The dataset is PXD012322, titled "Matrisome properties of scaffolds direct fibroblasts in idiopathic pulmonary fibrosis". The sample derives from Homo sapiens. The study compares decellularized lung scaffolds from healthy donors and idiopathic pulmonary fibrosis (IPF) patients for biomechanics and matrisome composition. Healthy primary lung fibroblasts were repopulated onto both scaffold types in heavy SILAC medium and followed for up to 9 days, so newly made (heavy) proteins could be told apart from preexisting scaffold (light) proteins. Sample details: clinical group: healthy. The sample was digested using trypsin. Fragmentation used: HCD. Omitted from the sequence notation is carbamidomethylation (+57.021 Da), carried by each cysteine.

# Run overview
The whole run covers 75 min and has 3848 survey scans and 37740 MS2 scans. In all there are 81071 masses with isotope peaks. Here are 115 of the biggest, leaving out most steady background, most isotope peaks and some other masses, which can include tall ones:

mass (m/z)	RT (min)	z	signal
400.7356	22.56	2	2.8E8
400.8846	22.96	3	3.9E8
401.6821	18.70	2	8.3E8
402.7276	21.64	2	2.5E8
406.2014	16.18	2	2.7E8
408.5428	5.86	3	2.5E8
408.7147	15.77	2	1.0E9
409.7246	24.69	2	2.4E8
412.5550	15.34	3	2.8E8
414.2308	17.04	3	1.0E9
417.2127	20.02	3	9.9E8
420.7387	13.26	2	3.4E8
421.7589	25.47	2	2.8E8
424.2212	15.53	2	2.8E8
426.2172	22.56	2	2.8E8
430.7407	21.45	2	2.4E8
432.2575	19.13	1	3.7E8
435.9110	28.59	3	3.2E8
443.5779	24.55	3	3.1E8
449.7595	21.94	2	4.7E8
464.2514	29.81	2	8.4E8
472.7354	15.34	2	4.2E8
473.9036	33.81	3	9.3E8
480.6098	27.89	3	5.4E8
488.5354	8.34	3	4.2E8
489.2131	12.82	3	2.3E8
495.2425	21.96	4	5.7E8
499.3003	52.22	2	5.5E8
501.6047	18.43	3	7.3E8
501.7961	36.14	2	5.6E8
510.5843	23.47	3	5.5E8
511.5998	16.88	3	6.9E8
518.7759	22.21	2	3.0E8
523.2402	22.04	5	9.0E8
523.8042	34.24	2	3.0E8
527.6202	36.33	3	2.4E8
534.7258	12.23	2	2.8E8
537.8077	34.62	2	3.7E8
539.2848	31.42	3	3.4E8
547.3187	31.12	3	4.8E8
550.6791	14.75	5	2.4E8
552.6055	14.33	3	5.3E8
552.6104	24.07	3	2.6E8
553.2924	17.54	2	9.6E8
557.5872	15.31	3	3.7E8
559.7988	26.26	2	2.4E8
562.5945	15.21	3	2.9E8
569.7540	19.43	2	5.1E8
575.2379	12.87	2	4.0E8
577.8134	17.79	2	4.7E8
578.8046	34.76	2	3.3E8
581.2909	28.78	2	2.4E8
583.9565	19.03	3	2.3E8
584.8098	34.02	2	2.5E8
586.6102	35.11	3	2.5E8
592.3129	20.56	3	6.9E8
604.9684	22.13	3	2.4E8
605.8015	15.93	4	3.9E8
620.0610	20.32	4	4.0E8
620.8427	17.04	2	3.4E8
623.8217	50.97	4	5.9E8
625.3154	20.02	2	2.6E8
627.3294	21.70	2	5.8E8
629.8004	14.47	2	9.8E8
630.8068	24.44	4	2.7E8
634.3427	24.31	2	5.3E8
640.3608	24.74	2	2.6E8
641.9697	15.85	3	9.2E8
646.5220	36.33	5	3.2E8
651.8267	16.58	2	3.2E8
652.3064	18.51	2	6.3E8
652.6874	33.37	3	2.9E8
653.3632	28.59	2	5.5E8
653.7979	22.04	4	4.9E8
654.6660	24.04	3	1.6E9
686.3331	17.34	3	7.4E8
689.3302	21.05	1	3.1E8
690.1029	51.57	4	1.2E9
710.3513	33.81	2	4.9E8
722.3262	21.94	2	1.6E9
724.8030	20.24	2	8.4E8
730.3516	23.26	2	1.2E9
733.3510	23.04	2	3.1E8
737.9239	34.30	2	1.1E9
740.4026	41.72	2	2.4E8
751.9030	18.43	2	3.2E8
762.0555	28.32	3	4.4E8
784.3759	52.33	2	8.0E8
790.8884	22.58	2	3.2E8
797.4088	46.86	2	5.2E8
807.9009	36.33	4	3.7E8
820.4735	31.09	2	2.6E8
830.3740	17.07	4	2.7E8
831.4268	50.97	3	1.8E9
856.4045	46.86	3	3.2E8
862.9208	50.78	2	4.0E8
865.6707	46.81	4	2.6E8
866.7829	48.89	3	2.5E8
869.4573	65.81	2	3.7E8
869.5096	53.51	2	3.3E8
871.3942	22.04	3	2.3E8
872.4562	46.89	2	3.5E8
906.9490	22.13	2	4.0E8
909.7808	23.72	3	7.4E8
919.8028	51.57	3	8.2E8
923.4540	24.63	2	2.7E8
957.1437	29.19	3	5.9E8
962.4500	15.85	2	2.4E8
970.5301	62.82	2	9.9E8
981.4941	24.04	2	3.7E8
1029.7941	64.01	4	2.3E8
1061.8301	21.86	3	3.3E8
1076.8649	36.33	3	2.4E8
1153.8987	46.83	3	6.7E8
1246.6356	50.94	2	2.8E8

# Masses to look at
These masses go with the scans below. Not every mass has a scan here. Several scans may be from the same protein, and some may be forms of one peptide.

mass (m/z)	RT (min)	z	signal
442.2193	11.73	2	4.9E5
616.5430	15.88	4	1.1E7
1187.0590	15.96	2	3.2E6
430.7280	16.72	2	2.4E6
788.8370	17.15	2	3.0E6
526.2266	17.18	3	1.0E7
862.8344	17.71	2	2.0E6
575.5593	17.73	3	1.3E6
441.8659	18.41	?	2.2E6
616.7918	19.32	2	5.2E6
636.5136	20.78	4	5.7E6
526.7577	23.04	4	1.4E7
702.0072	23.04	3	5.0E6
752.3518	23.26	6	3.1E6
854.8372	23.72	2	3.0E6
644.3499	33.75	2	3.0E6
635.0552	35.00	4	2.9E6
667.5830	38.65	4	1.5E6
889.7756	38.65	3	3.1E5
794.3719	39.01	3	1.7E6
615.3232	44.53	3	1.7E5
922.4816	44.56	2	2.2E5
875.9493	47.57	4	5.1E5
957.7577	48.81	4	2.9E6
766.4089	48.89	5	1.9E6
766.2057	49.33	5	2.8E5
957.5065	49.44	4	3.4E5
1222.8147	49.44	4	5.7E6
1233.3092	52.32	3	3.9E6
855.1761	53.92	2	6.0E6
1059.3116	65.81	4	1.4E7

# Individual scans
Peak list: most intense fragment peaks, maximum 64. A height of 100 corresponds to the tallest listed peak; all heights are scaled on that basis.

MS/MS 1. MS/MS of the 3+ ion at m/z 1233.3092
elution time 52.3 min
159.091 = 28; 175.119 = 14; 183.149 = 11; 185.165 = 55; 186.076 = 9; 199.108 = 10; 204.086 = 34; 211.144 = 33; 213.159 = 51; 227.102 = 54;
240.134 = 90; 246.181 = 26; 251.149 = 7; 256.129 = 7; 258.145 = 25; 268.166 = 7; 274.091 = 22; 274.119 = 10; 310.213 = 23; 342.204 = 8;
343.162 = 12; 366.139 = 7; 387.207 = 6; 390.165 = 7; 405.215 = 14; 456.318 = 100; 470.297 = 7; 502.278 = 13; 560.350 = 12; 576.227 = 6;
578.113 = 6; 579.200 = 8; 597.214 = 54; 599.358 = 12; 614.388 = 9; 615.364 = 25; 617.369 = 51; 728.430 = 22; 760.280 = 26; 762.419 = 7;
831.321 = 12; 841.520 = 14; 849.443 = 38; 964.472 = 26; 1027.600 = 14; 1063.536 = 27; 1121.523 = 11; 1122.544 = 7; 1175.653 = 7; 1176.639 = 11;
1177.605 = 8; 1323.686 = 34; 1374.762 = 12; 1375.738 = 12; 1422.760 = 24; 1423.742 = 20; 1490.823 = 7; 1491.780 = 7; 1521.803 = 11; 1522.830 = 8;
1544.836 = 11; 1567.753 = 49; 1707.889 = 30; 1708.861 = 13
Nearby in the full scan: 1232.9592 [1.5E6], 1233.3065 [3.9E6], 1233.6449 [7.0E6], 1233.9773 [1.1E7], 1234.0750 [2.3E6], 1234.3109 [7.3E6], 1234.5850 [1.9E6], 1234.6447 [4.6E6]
Match: VIEKFPAPVHICVSWESSSGIAEFWINGTPLVK
Match probability: 90%
Source protein: Serum amyloid P-component (APCS, P02743)
Identified fragments: [(456.318, "y4+"), (240.134, "int SGI-H2O"), (185.165, "a2+"), (617.369, "b5+"), (213.159, "b2+"), (159.091, "Imm-W"), (246.181, "y2+"), (615.364, "int PAPVHI"), (258.145, "int SGI"), (310.213, "int PLV"), (728.430, "y7+"), (1027.600, "y9+"), (841.520, "y8+"), (405.215, "int EKF"), (502.278, "int PAPVH"), (1374.762, "y12+"), (599.358, "b5-H2O+"), (1544.836, "y14+"), (614.388, "y6+"), (342.204, "b3+"), (268.166, "int APV"), (256.129, "int GTP"), (470.297, "b4+"), (1490.823, "b13+")]

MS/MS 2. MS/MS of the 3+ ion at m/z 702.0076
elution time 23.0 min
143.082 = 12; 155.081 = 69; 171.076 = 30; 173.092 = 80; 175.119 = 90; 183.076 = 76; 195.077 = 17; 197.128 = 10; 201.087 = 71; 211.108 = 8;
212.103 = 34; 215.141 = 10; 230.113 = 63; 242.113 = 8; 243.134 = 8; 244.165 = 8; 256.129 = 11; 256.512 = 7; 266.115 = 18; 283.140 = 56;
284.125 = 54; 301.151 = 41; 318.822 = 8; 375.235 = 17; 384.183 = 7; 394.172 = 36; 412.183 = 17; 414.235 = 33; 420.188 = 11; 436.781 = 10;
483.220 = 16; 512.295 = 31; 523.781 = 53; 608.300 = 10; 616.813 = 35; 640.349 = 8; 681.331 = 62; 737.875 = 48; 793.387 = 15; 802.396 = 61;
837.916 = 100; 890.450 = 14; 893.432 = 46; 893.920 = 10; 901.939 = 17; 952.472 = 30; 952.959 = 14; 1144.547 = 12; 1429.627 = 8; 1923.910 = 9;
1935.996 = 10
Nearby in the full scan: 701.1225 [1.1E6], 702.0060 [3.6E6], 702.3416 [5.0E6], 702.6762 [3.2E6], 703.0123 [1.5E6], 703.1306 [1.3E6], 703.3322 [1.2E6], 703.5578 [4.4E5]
Match: EATQAEIEADRSYQHSLR
Match probability: 99%
Source protein: Laminin subunit gamma-2 (LAMC2, Q13753)
Identified fragments: [(837.916, "y14++"), (175.119, "y1+"), (173.092, "a2+"), (183.076, "b2-H2O+"), (201.087, "b2+"), (230.113, "int TQ"), (681.331, "y11++"), (802.396, "y13++"), (283.140, "int ATQ-H2O"), (284.125, "b3-H2O+"), (523.781, "y8++"), (737.875, "y12++"), (893.432, "y15-NH3++"), (301.151, "int ATQ"), (616.813, "y10++"), (212.103, "int TQ-H2O"), (512.295, "y4+"), (952.472, "y16++"), (412.183, "b4-H2O+"), (375.235, "y3+"), (901.939, "y15++"), (483.220, "b5-H2O+"), (793.387, "y13-H2O++"), (890.450, "y7+"), (1144.547, "y9-NH3+"), (215.141, "int EI-CO"), (608.300, "y10-NH3++"), (640.349, "y5+"), (243.134, "int EI")]

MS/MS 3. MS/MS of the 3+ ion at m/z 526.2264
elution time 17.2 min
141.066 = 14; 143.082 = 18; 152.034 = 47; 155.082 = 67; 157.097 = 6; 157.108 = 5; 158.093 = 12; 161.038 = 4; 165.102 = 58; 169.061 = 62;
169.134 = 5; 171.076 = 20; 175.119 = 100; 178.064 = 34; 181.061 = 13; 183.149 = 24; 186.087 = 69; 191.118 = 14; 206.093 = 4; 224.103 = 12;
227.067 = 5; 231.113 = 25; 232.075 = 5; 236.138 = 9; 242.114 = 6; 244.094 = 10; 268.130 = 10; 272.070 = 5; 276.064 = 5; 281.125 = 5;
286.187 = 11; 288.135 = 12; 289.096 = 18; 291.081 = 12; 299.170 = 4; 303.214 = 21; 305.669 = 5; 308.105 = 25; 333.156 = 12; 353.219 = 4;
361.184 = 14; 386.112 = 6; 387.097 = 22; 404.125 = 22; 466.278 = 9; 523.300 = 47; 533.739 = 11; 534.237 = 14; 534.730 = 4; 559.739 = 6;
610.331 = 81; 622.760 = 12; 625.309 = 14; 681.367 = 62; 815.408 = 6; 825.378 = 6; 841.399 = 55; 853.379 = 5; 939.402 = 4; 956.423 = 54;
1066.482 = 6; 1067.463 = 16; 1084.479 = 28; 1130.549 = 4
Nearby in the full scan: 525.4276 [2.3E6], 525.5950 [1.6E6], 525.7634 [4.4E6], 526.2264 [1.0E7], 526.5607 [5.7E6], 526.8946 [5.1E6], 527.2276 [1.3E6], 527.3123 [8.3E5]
Match: GQFCQDCASGYKR
Match probability: 99%
Source protein: Laminin subunit gamma-2 (LAMC2, Q13753)
Identified fragments: [(175.119, "y1+"), (610.331, "y5+"), (186.087, "b2+"), (681.367, "y6+"), (169.061, "b2-NH3+"), (841.399, "y7+"), (956.423, "y8+"), (523.300, "y4+"), (1084.479, "y9+"), (308.105, "int FC"), (404.125, "int CQD"), (303.214, "y2+"), (289.096, "int CQ"), (1067.463, "y9-NH3+"), (534.237, "y9-NH3++"), (622.760, "y10++"), (333.156, "b3+"), (158.093, "a2+"), (533.739, "y9-H2O++"), (286.187, "y2-NH3+"), (244.094, "int QD"), (466.278, "y3+"), (1066.482, "y9-H2O+"), (305.669, "y5++"), (232.075, "int CA"), (276.064, "int DC"), (157.108, "y1-H2O+"), (939.402, "y8-NH3+")]

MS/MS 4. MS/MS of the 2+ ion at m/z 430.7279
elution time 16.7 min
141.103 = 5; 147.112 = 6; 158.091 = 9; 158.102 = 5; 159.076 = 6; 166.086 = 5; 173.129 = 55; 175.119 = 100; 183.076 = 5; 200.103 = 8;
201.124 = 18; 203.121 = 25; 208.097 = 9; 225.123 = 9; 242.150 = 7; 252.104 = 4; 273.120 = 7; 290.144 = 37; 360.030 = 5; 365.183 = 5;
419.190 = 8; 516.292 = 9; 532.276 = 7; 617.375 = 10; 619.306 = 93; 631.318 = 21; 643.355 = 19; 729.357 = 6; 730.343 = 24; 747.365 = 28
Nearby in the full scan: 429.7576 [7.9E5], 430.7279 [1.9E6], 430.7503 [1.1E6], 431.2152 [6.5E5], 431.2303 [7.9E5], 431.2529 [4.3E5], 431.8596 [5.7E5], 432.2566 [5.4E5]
Match: IQSLEDR
Match probability: 99%
Source protein: EMILIN-2 (EMILIN2, Q9BXX0)
Identified fragments: [(175.119, "y1+"), (619.306, "y5+"), (173.129, "int SL-CO"), (290.144, "y2+"), (747.365, "y6+"), (730.343, "y6-NH3+"), (201.124, "int SL"), (158.091, "y1-NH3+"), (225.123, "b2-NH3+"), (419.190, "y3+"), (532.276, "y4+"), (242.150, "b2+"), (273.120, "y2-NH3+"), (729.357, "y6-H2O+"), (365.183, "y6-H2O++")]

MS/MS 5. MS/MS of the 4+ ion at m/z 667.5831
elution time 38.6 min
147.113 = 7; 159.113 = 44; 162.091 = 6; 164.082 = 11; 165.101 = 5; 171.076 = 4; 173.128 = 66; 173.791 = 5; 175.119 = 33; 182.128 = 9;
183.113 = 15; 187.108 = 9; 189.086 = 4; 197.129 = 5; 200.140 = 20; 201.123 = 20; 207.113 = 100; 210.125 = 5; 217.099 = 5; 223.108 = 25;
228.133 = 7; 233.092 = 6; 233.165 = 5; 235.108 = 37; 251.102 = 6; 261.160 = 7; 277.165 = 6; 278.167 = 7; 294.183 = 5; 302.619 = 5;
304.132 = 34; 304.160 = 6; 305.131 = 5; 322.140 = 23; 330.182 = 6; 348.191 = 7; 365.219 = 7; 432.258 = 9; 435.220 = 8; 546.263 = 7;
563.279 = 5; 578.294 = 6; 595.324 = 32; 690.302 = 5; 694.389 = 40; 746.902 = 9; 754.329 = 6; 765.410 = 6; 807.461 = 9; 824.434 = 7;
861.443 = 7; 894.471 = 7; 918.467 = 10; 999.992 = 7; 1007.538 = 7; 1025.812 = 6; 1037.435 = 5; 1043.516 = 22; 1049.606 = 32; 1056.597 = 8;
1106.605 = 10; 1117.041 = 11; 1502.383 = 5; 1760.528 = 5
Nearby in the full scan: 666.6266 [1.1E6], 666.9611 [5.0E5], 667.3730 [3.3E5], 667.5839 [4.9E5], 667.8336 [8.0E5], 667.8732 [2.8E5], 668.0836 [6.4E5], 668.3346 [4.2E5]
Match: AYSLFSYNTQGRDN[Deamidated]ELLVYKER
Match probability: 90%
Source protein: Serum amyloid P-component (APCS, P02743)
Identified fragments: [(207.113, "a2+"), (173.128, "int SL-CO"), (694.389, "y5+"), (235.108, "b2+"), (304.132, "b3-H2O+"), (175.119, "y1+"), (1049.606, "y8+"), (595.324, "y4+"), (223.108, "int YS-CO"), (322.140, "b3+"), (1043.516, "y17++"), (201.123, "int SL"), (183.113, "int SL-H2O"), (1117.041, "y18++"), (918.467, "y15++"), (807.461, "y6+"), (432.258, "y3+"), (746.902, "y12++"), (435.220, "b4+"), (861.443, "y14++"), (999.992, "y16++"), (261.160, "int LF"), (348.191, "int SLF"), (304.160, "y2+"), (578.294, "y4-NH3+"), (233.092, "int YS-H2O"), (251.102, "int YS"), (330.182, "int SLF-H2O"), (233.165, "int LF-CO"), (217.099, "b2-H2O+")]

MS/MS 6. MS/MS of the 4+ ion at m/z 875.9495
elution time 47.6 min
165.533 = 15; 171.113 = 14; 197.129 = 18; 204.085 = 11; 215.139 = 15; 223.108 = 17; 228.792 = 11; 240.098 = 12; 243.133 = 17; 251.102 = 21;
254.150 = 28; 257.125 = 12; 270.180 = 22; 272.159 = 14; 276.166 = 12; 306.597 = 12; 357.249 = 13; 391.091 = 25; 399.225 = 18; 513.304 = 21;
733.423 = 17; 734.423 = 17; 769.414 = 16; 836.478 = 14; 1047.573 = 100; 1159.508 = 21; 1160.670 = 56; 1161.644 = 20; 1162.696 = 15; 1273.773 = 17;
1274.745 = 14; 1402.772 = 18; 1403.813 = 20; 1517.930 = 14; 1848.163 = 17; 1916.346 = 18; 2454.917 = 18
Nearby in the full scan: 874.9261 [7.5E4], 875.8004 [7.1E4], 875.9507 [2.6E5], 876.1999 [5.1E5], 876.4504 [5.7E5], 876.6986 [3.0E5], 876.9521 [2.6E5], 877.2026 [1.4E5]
Match: LTGLQQQCDDYGSSYLGVIELIGEKETSLRK
Match probability: 90%
Source protein: EMILIN-2 (EMILIN2, Q9BXX0)
Identified fragments: [(1047.573, "y9+"), (1160.670, "y10+"), (254.150, "b3-H2O+"), (391.091, "int CDD"), (270.180, "int LGV"), (251.102, "int SY"), (1159.508, "b10+"), (513.304, "b5+"), (1402.772, "y12+"), (399.225, "int GVIE"), (197.129, "b2-H2O+"), (243.133, "int IE"), (733.423, "y6+"), (223.108, "int SY-CO"), (769.414, "b7+"), (215.139, "b2+"), (836.478, "y15++"), (171.113, "int GL"), (272.159, "b3+"), (257.125, "int QQ")]

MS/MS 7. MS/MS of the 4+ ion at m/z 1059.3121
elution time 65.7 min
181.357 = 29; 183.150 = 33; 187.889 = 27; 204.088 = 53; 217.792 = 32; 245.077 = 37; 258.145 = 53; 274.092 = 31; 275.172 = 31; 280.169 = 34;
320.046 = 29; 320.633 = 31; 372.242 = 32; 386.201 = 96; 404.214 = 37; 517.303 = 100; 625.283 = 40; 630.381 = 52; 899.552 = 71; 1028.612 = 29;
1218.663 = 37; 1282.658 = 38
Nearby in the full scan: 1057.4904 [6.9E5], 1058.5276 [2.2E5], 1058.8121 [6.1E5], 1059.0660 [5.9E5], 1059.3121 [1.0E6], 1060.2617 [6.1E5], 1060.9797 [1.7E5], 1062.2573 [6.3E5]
Match: AKN[Deamidated]AGVTIQDTLNTLDGLLHLMDQPLSVDEEGLVLLEQK isolated at M+2
Match probability: 20%
Also possible: AKNAGVTIQDTLNTLDGLLHLMDQPLSVDEEGLVLLEQK isolated at M+3 [15%]; AKNAGVTIQDTLN[Deamidated]TLDGLLHLMDQPLSVDEEGLVLLEQK isolated at M+2 [15%]
The 1 Da shift has two readings: isotope or deamidation.
Source protein: Laminin subunit gamma-2 (LAMC2, Q13753), if the peptide is right
Identified fragments for the leading candidate: [(517.303, "y4+"), (386.201, "b4+"), (899.552, "y8+"), (258.145, "y2-NH3+"), (630.381, "y5+"), (1282.658, "b24++"), (404.214, "y3+"), (245.077, "int DE"), (275.172, "y2+"), (1028.612, "y9+")]

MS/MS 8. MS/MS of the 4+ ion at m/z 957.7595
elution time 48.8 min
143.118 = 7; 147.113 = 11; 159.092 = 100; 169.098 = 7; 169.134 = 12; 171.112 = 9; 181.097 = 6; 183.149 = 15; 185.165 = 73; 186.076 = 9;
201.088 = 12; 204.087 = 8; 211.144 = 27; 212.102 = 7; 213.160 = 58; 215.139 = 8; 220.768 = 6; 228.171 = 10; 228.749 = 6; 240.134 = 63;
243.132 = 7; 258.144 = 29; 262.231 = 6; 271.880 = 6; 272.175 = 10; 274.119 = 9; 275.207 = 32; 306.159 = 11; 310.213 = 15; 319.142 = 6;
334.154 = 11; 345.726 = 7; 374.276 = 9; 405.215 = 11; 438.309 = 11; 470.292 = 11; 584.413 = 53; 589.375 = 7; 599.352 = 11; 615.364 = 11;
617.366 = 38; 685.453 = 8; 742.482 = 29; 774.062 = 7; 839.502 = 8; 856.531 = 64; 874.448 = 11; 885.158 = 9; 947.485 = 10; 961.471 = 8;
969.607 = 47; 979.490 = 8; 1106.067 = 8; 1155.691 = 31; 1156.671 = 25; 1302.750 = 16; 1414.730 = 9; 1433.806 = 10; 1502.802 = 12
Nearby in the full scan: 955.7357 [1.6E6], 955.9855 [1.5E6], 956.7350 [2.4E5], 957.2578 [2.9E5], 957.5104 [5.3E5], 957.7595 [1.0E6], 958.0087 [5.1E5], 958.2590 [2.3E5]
Match: VIEKFPAPVHICVSWESSSGIAEFWINGTPLVKK isolated at M+2
Match probability: 90%
Source protein: Serum amyloid P-component (APCS, P02743)
Identified fragments: [(159.092, "Imm-W"), (185.165, "a2+"), (856.531, "y8+"), (240.134, "int EK-H2O"), (213.160, "b2+"), (584.413, "y5+"), (969.607, "y9+"), (617.366, "b5+"), (275.207, "y2+"), (1155.691, "y10+"), (258.144, "int EK"), (742.482, "y7+"), (211.144, "int PL"), (1302.750, "y11+"), (183.149, "int PL-CO"), (310.213, "int PLV"), (201.088, "int AE"), (147.113, "y1+"), (334.154, "int FW"), (599.352, "b5-H2O+"), (438.309, "int PLVK"), (470.292, "b4+"), (615.364, "int PAPVHI"), (306.159, "int FW-CO"), (405.215, "int EKF"), (228.171, "int VK"), (374.276, "y3+"), (171.112, "int GI"), (274.119, "int SW"), (215.139, "int IE-CO"), (839.502, "y8-NH3+"), (685.453, "y6+"), (243.132, "int IE"), (143.118, "int GI-CO"), (169.098, "int PA"), (589.375, "a5+")]

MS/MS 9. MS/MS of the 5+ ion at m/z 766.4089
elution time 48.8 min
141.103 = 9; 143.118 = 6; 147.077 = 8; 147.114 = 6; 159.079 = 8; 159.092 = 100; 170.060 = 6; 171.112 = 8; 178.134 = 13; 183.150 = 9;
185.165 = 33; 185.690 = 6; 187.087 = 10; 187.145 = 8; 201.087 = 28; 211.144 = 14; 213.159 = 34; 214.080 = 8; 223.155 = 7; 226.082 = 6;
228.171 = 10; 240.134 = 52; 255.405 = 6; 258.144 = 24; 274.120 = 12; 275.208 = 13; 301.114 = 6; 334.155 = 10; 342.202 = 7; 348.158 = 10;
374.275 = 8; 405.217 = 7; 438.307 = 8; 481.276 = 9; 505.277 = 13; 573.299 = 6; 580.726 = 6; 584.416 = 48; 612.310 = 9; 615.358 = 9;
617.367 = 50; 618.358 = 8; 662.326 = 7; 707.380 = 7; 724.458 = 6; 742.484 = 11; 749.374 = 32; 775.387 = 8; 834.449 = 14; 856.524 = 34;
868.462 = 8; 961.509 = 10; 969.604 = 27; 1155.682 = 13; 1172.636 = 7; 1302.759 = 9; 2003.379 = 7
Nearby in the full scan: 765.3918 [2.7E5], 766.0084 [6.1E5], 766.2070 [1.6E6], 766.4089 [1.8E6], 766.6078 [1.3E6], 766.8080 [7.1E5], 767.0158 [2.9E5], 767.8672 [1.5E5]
Match: VIEKFPAPVHICVSWESSSGIAEFWINGTPLVKK isolated at M+2
Match probability: 90%
Source protein: Serum amyloid P-component (APCS, P02743)
Identified fragments: [(159.092, "Imm-W"), (240.134, "int EK-H2O"), (617.367, "b5+"), (584.416, "y5+"), (213.159, "b2+"), (856.524, "y8+"), (185.165, "a2+"), (201.087, "int AE"), (969.604, "y9+"), (258.144, "int EK"), (211.144, "int PL"), (275.208, "y2+"), (1155.682, "y10+"), (274.120, "int IC"), (742.484, "y7+"), (348.158, "int AEF"), (334.155, "int FW"), (228.171, "int VK"), (1302.759, "y11+"), (615.358, "int PAPVHI"), (183.150, "int PL-CO"), (374.275, "y3+"), (438.307, "int PLVK"), (775.387, "b21+++"), (171.112, "int GI"), (342.202, "b3+"), (147.114, "y1+"), (724.458, "y7-H2O+"), (143.118, "int GI-CO")]

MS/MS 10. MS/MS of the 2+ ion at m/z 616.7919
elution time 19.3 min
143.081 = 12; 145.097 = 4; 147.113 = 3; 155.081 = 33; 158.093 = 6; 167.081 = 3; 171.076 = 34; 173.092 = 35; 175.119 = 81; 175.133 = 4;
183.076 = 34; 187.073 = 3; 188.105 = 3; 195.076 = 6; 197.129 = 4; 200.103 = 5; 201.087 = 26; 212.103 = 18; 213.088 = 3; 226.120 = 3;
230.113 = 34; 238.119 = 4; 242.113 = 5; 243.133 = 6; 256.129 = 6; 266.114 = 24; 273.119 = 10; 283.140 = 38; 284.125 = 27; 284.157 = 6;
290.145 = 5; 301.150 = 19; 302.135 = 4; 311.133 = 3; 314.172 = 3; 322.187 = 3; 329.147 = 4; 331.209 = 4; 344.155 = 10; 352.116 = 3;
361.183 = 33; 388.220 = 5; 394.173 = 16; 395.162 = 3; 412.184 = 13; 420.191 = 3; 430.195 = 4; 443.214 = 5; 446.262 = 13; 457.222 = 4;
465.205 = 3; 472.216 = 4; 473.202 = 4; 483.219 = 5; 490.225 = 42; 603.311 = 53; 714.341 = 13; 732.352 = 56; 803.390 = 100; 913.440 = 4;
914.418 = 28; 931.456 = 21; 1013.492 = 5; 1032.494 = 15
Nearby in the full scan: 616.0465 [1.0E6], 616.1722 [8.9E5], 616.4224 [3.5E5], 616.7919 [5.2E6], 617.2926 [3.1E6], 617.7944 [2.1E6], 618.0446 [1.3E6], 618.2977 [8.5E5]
Match: EATQAEIEADR
Match probability: 99%
Source protein: Laminin subunit gamma-2 (LAMC2, Q13753)
Identified fragments: [(803.390, "y7+"), (175.119, "y1+"), (732.352, "y6+"), (603.311, "y5+"), (490.225, "y4+"), (283.140, "int ATQ-H2O"), (173.092, "a2+"), (230.113, "int TQ"), (183.076, "b2-H2O+"), (361.183, "y3+"), (914.418, "y8-NH3+"), (284.125, "b3-H2O+"), (201.087, "b2+"), (931.456, "y8+"), (301.150, "int ATQ"), (212.103, "int TQ-H2O"), (1032.494, "y9+"), (714.341, "y6-H2O+"), (412.184, "b4-H2O+"), (344.155, "y3-NH3+"), (273.119, "y2-NH3+"), (158.093, "y1-NH3+"), (243.133, "int EI"), (200.103, "int QA"), (443.214, "int AEIE"), (483.219, "b5-H2O+"), (290.145, "y2+"), (302.135, "b3+"), (913.440, "y8-H2O+"), (329.147, "int QAE"), (457.222, "y8-H2O++"), (472.216, "y4-H2O+"), (430.195, "b4+"), (473.202, "y4-NH3+"), (311.133, "int QAE-H2O"), (314.172, "int AEI"), (187.073, "int AD")]

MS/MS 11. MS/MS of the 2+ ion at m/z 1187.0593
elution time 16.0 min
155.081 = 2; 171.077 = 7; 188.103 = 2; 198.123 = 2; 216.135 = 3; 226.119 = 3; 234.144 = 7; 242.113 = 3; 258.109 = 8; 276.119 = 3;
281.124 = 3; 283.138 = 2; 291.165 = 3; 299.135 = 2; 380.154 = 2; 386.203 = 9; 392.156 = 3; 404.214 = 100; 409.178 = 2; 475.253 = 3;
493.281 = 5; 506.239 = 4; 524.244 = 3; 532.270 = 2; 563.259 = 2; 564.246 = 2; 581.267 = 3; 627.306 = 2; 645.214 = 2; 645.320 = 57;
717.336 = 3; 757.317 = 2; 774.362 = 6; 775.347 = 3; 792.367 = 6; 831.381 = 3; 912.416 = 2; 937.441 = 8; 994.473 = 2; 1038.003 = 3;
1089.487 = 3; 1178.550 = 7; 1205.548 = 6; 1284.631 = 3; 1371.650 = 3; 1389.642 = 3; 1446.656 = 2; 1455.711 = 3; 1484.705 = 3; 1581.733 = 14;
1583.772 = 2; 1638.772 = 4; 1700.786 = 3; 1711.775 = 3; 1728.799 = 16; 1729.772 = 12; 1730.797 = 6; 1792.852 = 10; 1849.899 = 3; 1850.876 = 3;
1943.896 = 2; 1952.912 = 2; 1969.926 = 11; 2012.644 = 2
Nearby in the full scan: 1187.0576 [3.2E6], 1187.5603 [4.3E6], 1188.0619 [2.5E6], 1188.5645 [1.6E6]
Match: SPGVPPSPCLPESYPYGSPQEK
Match probability: 25%
Source protein: Nck-associated protein 5-like (NCKAP5L, Q9HCH0), if the peptide is right
Identified fragments: [(404.214, "y3+"), (645.320, "y6+"), (1728.799, "b16+"), (1969.926, "b19+"), (386.203, "y3-H2O+"), (258.109, "int QE"), (1178.550, "p-NH3++"), (242.113, "b3+"), (226.119, "int PQ"), (198.123, "int PQ-CO"), (155.081, "int PG"), (627.306, "y6-H2O+")]

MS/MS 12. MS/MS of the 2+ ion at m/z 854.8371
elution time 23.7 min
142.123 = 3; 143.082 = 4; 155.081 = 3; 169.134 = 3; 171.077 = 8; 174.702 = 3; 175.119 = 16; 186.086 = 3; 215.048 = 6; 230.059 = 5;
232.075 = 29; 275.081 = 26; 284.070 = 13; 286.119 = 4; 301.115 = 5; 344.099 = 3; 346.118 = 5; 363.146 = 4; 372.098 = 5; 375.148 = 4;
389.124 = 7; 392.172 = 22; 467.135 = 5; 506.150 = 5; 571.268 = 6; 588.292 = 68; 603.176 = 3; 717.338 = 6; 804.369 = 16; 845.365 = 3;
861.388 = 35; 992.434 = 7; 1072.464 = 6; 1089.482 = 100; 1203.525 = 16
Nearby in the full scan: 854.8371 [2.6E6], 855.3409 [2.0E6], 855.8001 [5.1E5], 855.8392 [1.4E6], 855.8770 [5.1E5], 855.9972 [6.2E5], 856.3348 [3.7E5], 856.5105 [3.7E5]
Match: ACNCNPMGSEPVGCR
Match probability: 99%
Source protein: Laminin subunit gamma-2 (LAMC2, Q13753)
Identified fragments: [(1089.482, "y10+"), (588.292, "y5+"), (861.388, "y8+"), (232.075, "b2+"), (275.081, "int CN"), (392.172, "y3+"), (1203.525, "y11+"), (804.369, "y7+"), (175.119, "y1+"), (389.124, "int NCN"), (992.434, "y9+"), (1072.464, "y10-NH3+"), (571.268, "y5-NH3+"), (717.338, "y6+"), (506.150, "b4+"), (346.118, "b3+"), (375.148, "y3-NH3+")]

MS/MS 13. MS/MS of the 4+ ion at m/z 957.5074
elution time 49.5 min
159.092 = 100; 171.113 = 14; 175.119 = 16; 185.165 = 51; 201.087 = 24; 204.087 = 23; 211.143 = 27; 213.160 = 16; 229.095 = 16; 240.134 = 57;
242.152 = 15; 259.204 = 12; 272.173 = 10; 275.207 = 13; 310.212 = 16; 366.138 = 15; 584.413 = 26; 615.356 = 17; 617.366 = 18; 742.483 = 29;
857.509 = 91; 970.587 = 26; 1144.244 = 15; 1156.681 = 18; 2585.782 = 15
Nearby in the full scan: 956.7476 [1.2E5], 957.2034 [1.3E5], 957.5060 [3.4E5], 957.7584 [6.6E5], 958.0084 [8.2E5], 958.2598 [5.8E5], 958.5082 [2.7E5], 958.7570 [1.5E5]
Against scan 1, this peptide measures about 129.09 Da heavier. Recurring here: scan 1's b2+ and b5+. Shifted by that mass: scan 1's y7+ to 857.509 (y8+ here), y9+ to 1156.681 (y10+ here).
Match: VIEKFPAPVHICVSWESSSGIAEFWIN[Deamidated]GTPLVKK
Match probability: 60%
Source protein: Serum amyloid P-component (APCS, P02743), if the peptide is right
Identified fragments: [(159.092, "Imm-W"), (857.509, "y8+"), (185.165, "a2+"), (742.483, "y7+"), (211.143, "int PL"), (970.587, "y9+"), (584.413, "y5+"), (201.087, "int AE"), (617.366, "b5+"), (1156.681, "y10+"), (213.160, "b2+"), (310.212, "int PLV"), (242.152, "int GIA"), (171.113, "int GI"), (275.207, "y2+")]

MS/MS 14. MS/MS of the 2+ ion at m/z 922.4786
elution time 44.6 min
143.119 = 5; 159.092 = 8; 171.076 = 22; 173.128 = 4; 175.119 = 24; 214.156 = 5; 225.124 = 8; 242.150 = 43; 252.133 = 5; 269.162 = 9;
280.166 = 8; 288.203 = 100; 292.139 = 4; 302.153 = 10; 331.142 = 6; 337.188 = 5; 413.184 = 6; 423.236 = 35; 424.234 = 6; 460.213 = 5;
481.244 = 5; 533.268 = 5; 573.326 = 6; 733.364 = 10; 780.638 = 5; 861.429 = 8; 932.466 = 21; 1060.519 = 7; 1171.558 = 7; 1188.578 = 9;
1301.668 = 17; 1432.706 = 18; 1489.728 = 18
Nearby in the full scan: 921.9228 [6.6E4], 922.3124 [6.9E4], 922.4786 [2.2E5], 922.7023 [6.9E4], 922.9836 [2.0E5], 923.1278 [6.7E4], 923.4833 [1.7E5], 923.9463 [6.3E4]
Match: LQLGMLQQAQCGLDLR
Match probability: 99%
Source protein: Sushi repeat-containing protein SRPX (SRPX, P78539)
Identified fragments: [(288.203, "y2+"), (242.150, "b2+"), (175.119, "y1+"), (932.466, "y8+"), (1489.728, "y13+"), (1432.706, "y12+"), (1301.668, "y11+"), (302.153, "int LGM"), (733.364, "y6+"), (1188.578, "y10+"), (861.429, "y7+"), (225.124, "b2-NH3+"), (1060.519, "y9+"), (1171.558, "y10-NH3+"), (331.142, "int CGL"), (214.156, "a2+")]

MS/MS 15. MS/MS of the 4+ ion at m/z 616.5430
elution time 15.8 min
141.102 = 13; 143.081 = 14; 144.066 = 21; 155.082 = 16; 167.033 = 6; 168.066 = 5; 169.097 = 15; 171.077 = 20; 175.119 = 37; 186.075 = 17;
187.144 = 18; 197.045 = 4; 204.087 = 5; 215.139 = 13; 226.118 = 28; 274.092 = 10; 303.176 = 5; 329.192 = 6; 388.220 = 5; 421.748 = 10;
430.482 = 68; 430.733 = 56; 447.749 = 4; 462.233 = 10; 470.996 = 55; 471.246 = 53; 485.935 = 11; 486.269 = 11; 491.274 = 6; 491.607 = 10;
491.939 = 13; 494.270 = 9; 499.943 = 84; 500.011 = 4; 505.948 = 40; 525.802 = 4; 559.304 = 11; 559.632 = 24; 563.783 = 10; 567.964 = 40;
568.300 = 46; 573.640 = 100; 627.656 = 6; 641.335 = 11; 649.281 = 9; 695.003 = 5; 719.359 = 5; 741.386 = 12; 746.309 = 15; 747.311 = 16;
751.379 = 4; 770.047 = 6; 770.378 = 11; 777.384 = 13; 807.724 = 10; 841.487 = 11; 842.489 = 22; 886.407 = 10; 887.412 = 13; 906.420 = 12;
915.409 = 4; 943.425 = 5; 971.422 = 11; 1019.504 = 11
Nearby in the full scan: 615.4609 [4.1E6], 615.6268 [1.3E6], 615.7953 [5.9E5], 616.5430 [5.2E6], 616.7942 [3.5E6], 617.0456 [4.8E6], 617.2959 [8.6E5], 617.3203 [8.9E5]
Match: no reliable match

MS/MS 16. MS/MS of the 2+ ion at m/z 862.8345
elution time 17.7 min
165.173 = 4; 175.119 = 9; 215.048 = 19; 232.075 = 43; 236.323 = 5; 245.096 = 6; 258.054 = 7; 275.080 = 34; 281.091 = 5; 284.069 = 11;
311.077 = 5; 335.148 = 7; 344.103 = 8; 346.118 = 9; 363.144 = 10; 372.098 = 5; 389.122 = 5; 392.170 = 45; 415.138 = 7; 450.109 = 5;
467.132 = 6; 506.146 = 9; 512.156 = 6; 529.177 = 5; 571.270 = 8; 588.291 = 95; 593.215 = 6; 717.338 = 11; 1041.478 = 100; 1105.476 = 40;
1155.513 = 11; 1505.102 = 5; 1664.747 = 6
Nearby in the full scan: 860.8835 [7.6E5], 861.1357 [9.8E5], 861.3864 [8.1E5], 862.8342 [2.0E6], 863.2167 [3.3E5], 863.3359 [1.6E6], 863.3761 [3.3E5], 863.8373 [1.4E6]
Against scan 12, the neutral mass is about 15.99 Da heavier. Shared peaks include scan 12's b2+, b3+, b4+, y1+, y3+, y5+ and y6+. Shifted by that mass: scan 12's y10+ to 1105.476.
Match: ACNCNPM[Oxidation]GSEPVGCR
Match probability: 99%
Source protein: Laminin subunit gamma-2 (LAMC2, Q13753)
Identified fragments: [(1041.478, "y10-CH4SO+"), (588.291, "y5+"), (392.170, "y3+"), (232.075, "b2+"), (1105.476, "y10+"), (275.080, "int CN"), (1155.513, "y11-CH4SO+"), (717.338, "y6+"), (175.119, "y1+"), (346.118, "b3+"), (506.146, "b4+"), (571.270, "y5-NH3+"), (335.148, "y2+"), (245.096, "int PM[Oxidation]"), (389.122, "int NCN")]

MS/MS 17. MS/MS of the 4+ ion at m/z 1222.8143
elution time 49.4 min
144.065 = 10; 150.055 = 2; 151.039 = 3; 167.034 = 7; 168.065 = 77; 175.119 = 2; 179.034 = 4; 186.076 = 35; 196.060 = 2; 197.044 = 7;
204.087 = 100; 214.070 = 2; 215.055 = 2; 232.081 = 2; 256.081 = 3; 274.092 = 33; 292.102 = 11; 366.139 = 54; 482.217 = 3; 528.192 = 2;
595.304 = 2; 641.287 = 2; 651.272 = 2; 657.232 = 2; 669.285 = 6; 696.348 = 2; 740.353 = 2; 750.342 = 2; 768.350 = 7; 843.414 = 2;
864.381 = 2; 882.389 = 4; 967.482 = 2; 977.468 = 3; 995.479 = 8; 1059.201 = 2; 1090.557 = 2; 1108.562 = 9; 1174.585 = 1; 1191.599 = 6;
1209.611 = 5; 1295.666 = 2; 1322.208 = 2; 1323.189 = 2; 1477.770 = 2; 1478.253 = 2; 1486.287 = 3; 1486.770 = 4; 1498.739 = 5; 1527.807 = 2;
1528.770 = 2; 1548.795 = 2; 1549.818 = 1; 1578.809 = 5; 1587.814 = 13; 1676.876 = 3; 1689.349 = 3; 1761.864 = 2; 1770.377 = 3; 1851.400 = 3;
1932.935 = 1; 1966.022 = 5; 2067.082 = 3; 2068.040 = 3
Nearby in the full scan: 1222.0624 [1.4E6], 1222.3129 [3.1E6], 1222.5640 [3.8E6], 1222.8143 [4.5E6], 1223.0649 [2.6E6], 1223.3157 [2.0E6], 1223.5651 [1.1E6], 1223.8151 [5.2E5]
Match: ESVTDHVNLITPLEKPLQNFTLCFR, glycosylated (about 1915 Da of glycan, composition uncertain), taking the precursor as the M+2 isotope peak
Match probability: 90%
Source protein: Serum amyloid P-component (APCS, P02743)
Identified fragments: [(204.087, "HexNAc"), (168.065, "HexNAc-2H2O"), (366.139, "HexHexNAc"), (186.076, "HexNAc-H2O"), (1587.814, "Y1++"), (144.065, "HexNAc fragment"), (1108.562, "b10+"), (995.479, "b9+"), (768.350, "b7+"), (1191.599, "b11-H2O+"), (669.285, "b6+"), (1209.611, "b11+"), (882.389, "b8+"), (1851.400, "Y4++"), (1486.287, "Y0++"), (482.217, "y3+"), (977.468, "b9-H2O+"), (1770.377, "Y3++"), (1689.349, "Y2++"), (1676.876, "b15+"), (1090.557, "b10-H2O+"), (1295.666, "y10+"), (696.348, "y5+"), (740.353, "a7+"), (651.272, "b6-H2O+"), (641.287, "a6+"), (1548.795, "b14+"), (750.342, "b7-H2O+"), (864.381, "b8-H2O+"), (595.304, "y4+"), (528.192, "Hex2HexNAc"), (175.119, "y1+"), (967.482, "a9+"), (843.414, "y6+")]

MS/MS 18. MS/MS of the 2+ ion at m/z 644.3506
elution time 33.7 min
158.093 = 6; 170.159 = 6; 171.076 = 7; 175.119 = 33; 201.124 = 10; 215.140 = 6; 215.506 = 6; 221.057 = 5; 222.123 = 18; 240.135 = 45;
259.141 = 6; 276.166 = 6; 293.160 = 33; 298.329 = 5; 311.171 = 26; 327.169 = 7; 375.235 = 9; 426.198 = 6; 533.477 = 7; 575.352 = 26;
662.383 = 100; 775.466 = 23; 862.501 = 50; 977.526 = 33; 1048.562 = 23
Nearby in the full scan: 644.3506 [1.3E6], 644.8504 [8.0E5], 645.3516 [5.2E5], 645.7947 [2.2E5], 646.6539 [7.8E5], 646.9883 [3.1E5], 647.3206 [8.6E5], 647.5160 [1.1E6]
Match: [Gln->pyro-Glu]-QKADSLSSLVTR
Match probability: 99%
Source protein: Laminin subunit gamma-2 (LAMC2, Q13753)
Identified fragments: [(662.383, "y6+"), (862.501, "y8+"), (240.135, "b2+"), (175.119, "y1+"), (977.526, "y9+"), (293.160, "b3-H2O+"), (575.352, "y5+"), (311.171, "b3+"), (775.466, "y7+"), (1048.562, "y10+"), (222.123, "b2-H2O+"), (201.124, "int SL"), (375.235, "y3+"), (158.093, "y1-NH3+"), (426.198, "b4+"), (259.141, "y2-NH3+"), (276.166, "y2+")]

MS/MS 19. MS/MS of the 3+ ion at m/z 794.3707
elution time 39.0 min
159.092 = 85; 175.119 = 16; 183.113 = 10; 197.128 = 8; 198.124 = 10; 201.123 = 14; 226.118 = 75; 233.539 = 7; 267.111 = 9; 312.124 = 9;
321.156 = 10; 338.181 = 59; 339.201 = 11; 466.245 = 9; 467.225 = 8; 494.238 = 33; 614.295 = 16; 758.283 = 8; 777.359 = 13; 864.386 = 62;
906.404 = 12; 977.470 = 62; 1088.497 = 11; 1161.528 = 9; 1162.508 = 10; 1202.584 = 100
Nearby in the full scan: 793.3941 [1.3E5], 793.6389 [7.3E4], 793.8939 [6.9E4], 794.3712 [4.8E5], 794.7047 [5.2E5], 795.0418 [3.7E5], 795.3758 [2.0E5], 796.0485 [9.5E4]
Match: LNEHPSNNWSPQLSYFEYR
Match probability: 99%
Source protein: Laminin subunit gamma-2 (LAMC2, Q13753)
Identified fragments: [(1202.584, "y9+"), (159.092, "Imm-W"), (226.118, "int PQ"), (977.470, "y7+"), (864.386, "y6+"), (338.181, "y2+"), (494.238, "b4+"), (614.295, "y4+"), (175.119, "y1+"), (201.123, "int LS"), (777.359, "y5+"), (906.404, "b8+"), (1088.497, "y8-NH3+"), (339.201, "int PQL"), (183.113, "int LS-H2O"), (1162.508, "b10-NH3+"), (321.156, "y2-NH3+"), (198.124, "int PQ-CO"), (267.111, "int EH"), (467.225, "y3+")]

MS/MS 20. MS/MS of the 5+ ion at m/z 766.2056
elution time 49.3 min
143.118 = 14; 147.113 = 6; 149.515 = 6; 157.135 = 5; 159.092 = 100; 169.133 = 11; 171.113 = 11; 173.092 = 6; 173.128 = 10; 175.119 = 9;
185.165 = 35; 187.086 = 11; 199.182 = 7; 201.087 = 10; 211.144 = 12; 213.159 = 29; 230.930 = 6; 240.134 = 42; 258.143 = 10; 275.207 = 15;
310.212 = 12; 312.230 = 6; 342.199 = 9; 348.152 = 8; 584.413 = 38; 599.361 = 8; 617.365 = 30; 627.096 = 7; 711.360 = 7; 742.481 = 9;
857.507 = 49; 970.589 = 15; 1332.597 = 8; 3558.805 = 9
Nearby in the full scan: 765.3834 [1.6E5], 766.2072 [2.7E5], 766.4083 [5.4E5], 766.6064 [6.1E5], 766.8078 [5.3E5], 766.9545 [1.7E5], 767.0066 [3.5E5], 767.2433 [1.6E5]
Against scan 1, the neutral mass is about 129.09 Da heavier. Recurring here: that scan's b2+, b3+ and b5+. Moved by the same mass: scan 1's y7+ to 857.507 (y8+ here), y8+ to 970.589 (y9+ here).
Match: VIEKFPAPVHICVSWESSSGIAEFWIN[Deamidated]GTPLVKK
Match probability: 90%
Source protein: Serum amyloid P-component (APCS, P02743)
Identified fragments: [(159.092, "Imm-W"), (857.507, "y8+"), (240.134, "int EK-H2O"), (584.413, "y5+"), (185.165, "a2+"), (617.365, "b5+"), (213.159, "b2+"), (970.589, "y9+"), (275.207, "y2+"), (143.118, "int GI-CO"), (211.144, "int PL"), (310.212, "int PLV"), (171.113, "int GI"), (201.087, "int AE"), (258.143, "int EK"), (742.481, "y7+"), (342.199, "b3+"), (599.361, "b5-H2O+"), (348.152, "int AEF"), (147.113, "y1+"), (173.092, "int AE-CO")]

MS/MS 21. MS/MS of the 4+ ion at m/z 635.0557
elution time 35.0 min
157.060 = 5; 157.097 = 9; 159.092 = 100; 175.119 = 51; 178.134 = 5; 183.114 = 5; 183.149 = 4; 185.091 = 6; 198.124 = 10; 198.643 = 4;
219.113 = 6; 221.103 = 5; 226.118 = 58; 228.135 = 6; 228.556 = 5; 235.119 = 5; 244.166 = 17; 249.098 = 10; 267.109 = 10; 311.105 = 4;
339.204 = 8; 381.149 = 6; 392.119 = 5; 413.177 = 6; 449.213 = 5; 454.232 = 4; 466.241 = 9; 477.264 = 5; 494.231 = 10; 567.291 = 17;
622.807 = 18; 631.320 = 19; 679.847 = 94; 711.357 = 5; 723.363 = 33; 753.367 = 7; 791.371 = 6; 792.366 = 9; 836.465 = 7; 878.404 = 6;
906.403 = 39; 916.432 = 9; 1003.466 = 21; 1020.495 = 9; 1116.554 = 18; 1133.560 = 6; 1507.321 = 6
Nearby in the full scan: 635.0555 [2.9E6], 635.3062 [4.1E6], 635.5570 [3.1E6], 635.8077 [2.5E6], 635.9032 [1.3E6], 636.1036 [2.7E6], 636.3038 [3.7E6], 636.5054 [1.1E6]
Relative to scan 19, this peptide measures about 156.10 Da heavier. Recurring here: that scan's b8+ and y1+. Shifted by that mass: scan 19's y6+ to 1020.495 (y7+ here).
Match: LNEHPSNNWSPQLSYFEYRR
Match probability: 99%
Source protein: Laminin subunit gamma-2 (LAMC2, Q13753)
Identified fragments: [(159.092, "Imm-W"), (679.847, "y10++"), (226.118, "int PQ"), (175.119, "y1+"), (906.403, "b8+"), (723.363, "y11++"), (1003.466, "y7-NH3+"), (631.320, "y9++"), (1116.554, "y8-NH3+"), (622.807, "y9-NH3++"), (567.291, "y8++"), (249.098, "int EH-H2O"), (198.124, "int PQ-CO"), (267.109, "int EH"), (792.366, "b7+"), (1020.495, "y7+"), (916.432, "y6-NH3+"), (157.097, "int PS-CO"), (339.204, "int PQL"), (753.367, "y5-NH3+"), (413.177, "int PSNN"), (381.149, "int NEH"), (228.135, "b2+"), (185.091, "int PS"), (235.119, "int HP"), (449.213, "int EYR")]

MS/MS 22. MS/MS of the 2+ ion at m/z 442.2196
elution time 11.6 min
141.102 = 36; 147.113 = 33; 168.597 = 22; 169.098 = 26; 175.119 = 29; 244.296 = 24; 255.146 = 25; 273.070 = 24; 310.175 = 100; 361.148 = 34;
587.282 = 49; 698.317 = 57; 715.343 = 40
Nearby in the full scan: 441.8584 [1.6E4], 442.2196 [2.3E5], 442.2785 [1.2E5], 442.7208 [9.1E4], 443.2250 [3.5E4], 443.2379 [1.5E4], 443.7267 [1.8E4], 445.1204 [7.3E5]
Match: APQGGYYK
Match probability: 99%
Source protein: Sushi repeat-containing protein SRPX (SRPX, P78539)
Identified fragments: [(310.175, "y2+"), (698.317, "y6-NH3+"), (587.282, "y5+"), (715.343, "y6+"), (141.102, "a2+"), (147.113, "y1+"), (169.098, "b2+")]

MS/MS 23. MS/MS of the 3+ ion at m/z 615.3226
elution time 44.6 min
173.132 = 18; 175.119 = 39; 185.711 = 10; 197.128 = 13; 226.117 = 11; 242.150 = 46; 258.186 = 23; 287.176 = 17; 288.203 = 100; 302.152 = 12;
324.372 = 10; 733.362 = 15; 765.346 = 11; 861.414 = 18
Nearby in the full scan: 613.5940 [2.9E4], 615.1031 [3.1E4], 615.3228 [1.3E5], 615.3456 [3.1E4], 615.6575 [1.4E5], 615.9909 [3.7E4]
Same neutral mass as scan 14, at another charge and at about the same time. Shared peaks include that scan's b2+, y1+, y2+, y6+ and y7+.
Match: LQLGMLQQAQCGLDLR
Match probability: 90%
Source protein: Sushi repeat-containing protein SRPX (SRPX, P78539)
Identified fragments: [(288.203, "y2+"), (242.150, "b2+"), (175.119, "y1+"), (861.414, "y7+"), (287.176, "y5++"), (733.362, "y6+"), (302.152, "int LGM")]

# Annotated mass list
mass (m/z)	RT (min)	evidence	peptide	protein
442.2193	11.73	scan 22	APQGGYYK	SRPX
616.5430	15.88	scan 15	unknown	-
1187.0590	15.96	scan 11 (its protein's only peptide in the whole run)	SPGVPPSPCLPESYPYGSPQEK (only a guess)	NCKAP5L, if the peptide is right (rests on one peptide)
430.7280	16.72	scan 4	IQSLEDR	EMILIN2
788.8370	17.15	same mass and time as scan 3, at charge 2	GQFCQDCASGYKR	LAMC2
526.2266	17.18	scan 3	GQFCQDCASGYKR	LAMC2
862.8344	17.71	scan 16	ACNCNPM[Oxidation]GSEPVGCR	LAMC2
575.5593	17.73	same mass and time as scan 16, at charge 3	ACNCNPM[Oxidation]GSEPVGCR	LAMC2
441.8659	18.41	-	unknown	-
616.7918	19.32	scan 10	EATQAEIEADR	LAMC2
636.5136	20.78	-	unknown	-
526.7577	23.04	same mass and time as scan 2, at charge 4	EATQAEIEADRSYQHSLR	LAMC2
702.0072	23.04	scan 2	EATQAEIEADRSYQHSLR	LAMC2
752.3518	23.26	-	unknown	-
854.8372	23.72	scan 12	ACNCNPMGSEPVGCR	LAMC2
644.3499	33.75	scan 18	[Gln->pyro-Glu]-QKADSLSSLVTR	LAMC2
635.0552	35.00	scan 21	LNEHPSNNWSPQLSYFEYRR	LAMC2
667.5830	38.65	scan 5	AYSLFSYNTQGRDN[Deamidated]ELLVYKER	APCS
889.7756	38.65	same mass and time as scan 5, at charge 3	AYSLFSYNTQGRDN[Deamidated]ELLVYKER	APCS
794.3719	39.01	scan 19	LNEHPSNNWSPQLSYFEYR	LAMC2
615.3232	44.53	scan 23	LQLGMLQQAQCGLDLR	SRPX
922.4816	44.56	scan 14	LQLGMLQQAQCGLDLR	SRPX
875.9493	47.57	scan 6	LTGLQQQCDDYGSSYLGVIELIGEKETSLRK	EMILIN2
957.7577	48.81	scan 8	VIEKFPAPVHICVSWESSSGIAEFWINGTPLVKK isolated at M+2	APCS
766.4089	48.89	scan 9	VIEKFPAPVHICVSWESSSGIAEFWINGTPLVKK isolated at M+2	APCS
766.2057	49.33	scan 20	VIEKFPAPVHICVSWESSSGIAEFWIN[Deamidated]GTPLVKK	APCS
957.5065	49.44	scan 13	VIEKFPAPVHICVSWESSSGIAEFWIN[Deamidated]GTPLVKK (uncertain)	APCS, if the peptide is right
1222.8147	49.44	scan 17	ESVTDHVNLITPLEKPLQNFTLCFR carrying about 1915 Da of N-glycan of unsettled composition, taking the precursor as the M+2 isotope peak	APCS
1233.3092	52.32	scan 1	VIEKFPAPVHICVSWESSSGIAEFWINGTPLVK	APCS
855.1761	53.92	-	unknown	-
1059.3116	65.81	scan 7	AKN[Deamidated]AGVTIQDTLNTLDGLLHLMDQPLSVDEEGLVLLEQK isolated at M+2 (only a guess)	LAMC2, if the peptide is right

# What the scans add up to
- Scans 1, 5, 8, 9, 17 and 20: 4 peptides of Serum amyloid P-component (APCS, P02743). These scans cover residues 33-57, 65-86 and 103-136 of its 223 residues. Scan 13 may belong here too.
- Scans 2, 3, 10, 12, 16, 18, 19 and 21: 7 peptides of Laminin subunit gamma-2 (LAMC2, Q13753). These scans cover residues 319-338, 390-402, 572-586, 833-850 and 876-887 of its 1193 residues. Scan 7 may belong here too.
- Scans 4 and 6: 2 peptides of EMILIN-2 (EMILIN2, Q9BXX0). These scans cover residues 348-378 and 494-500 of its 1053 residues.
- Scans 14, 22 and 23: 2 peptides of Sushi repeat-containing protein SRPX (SRPX, P78539). These scans cover residues 71-78 and 357-372 of its 464 residues.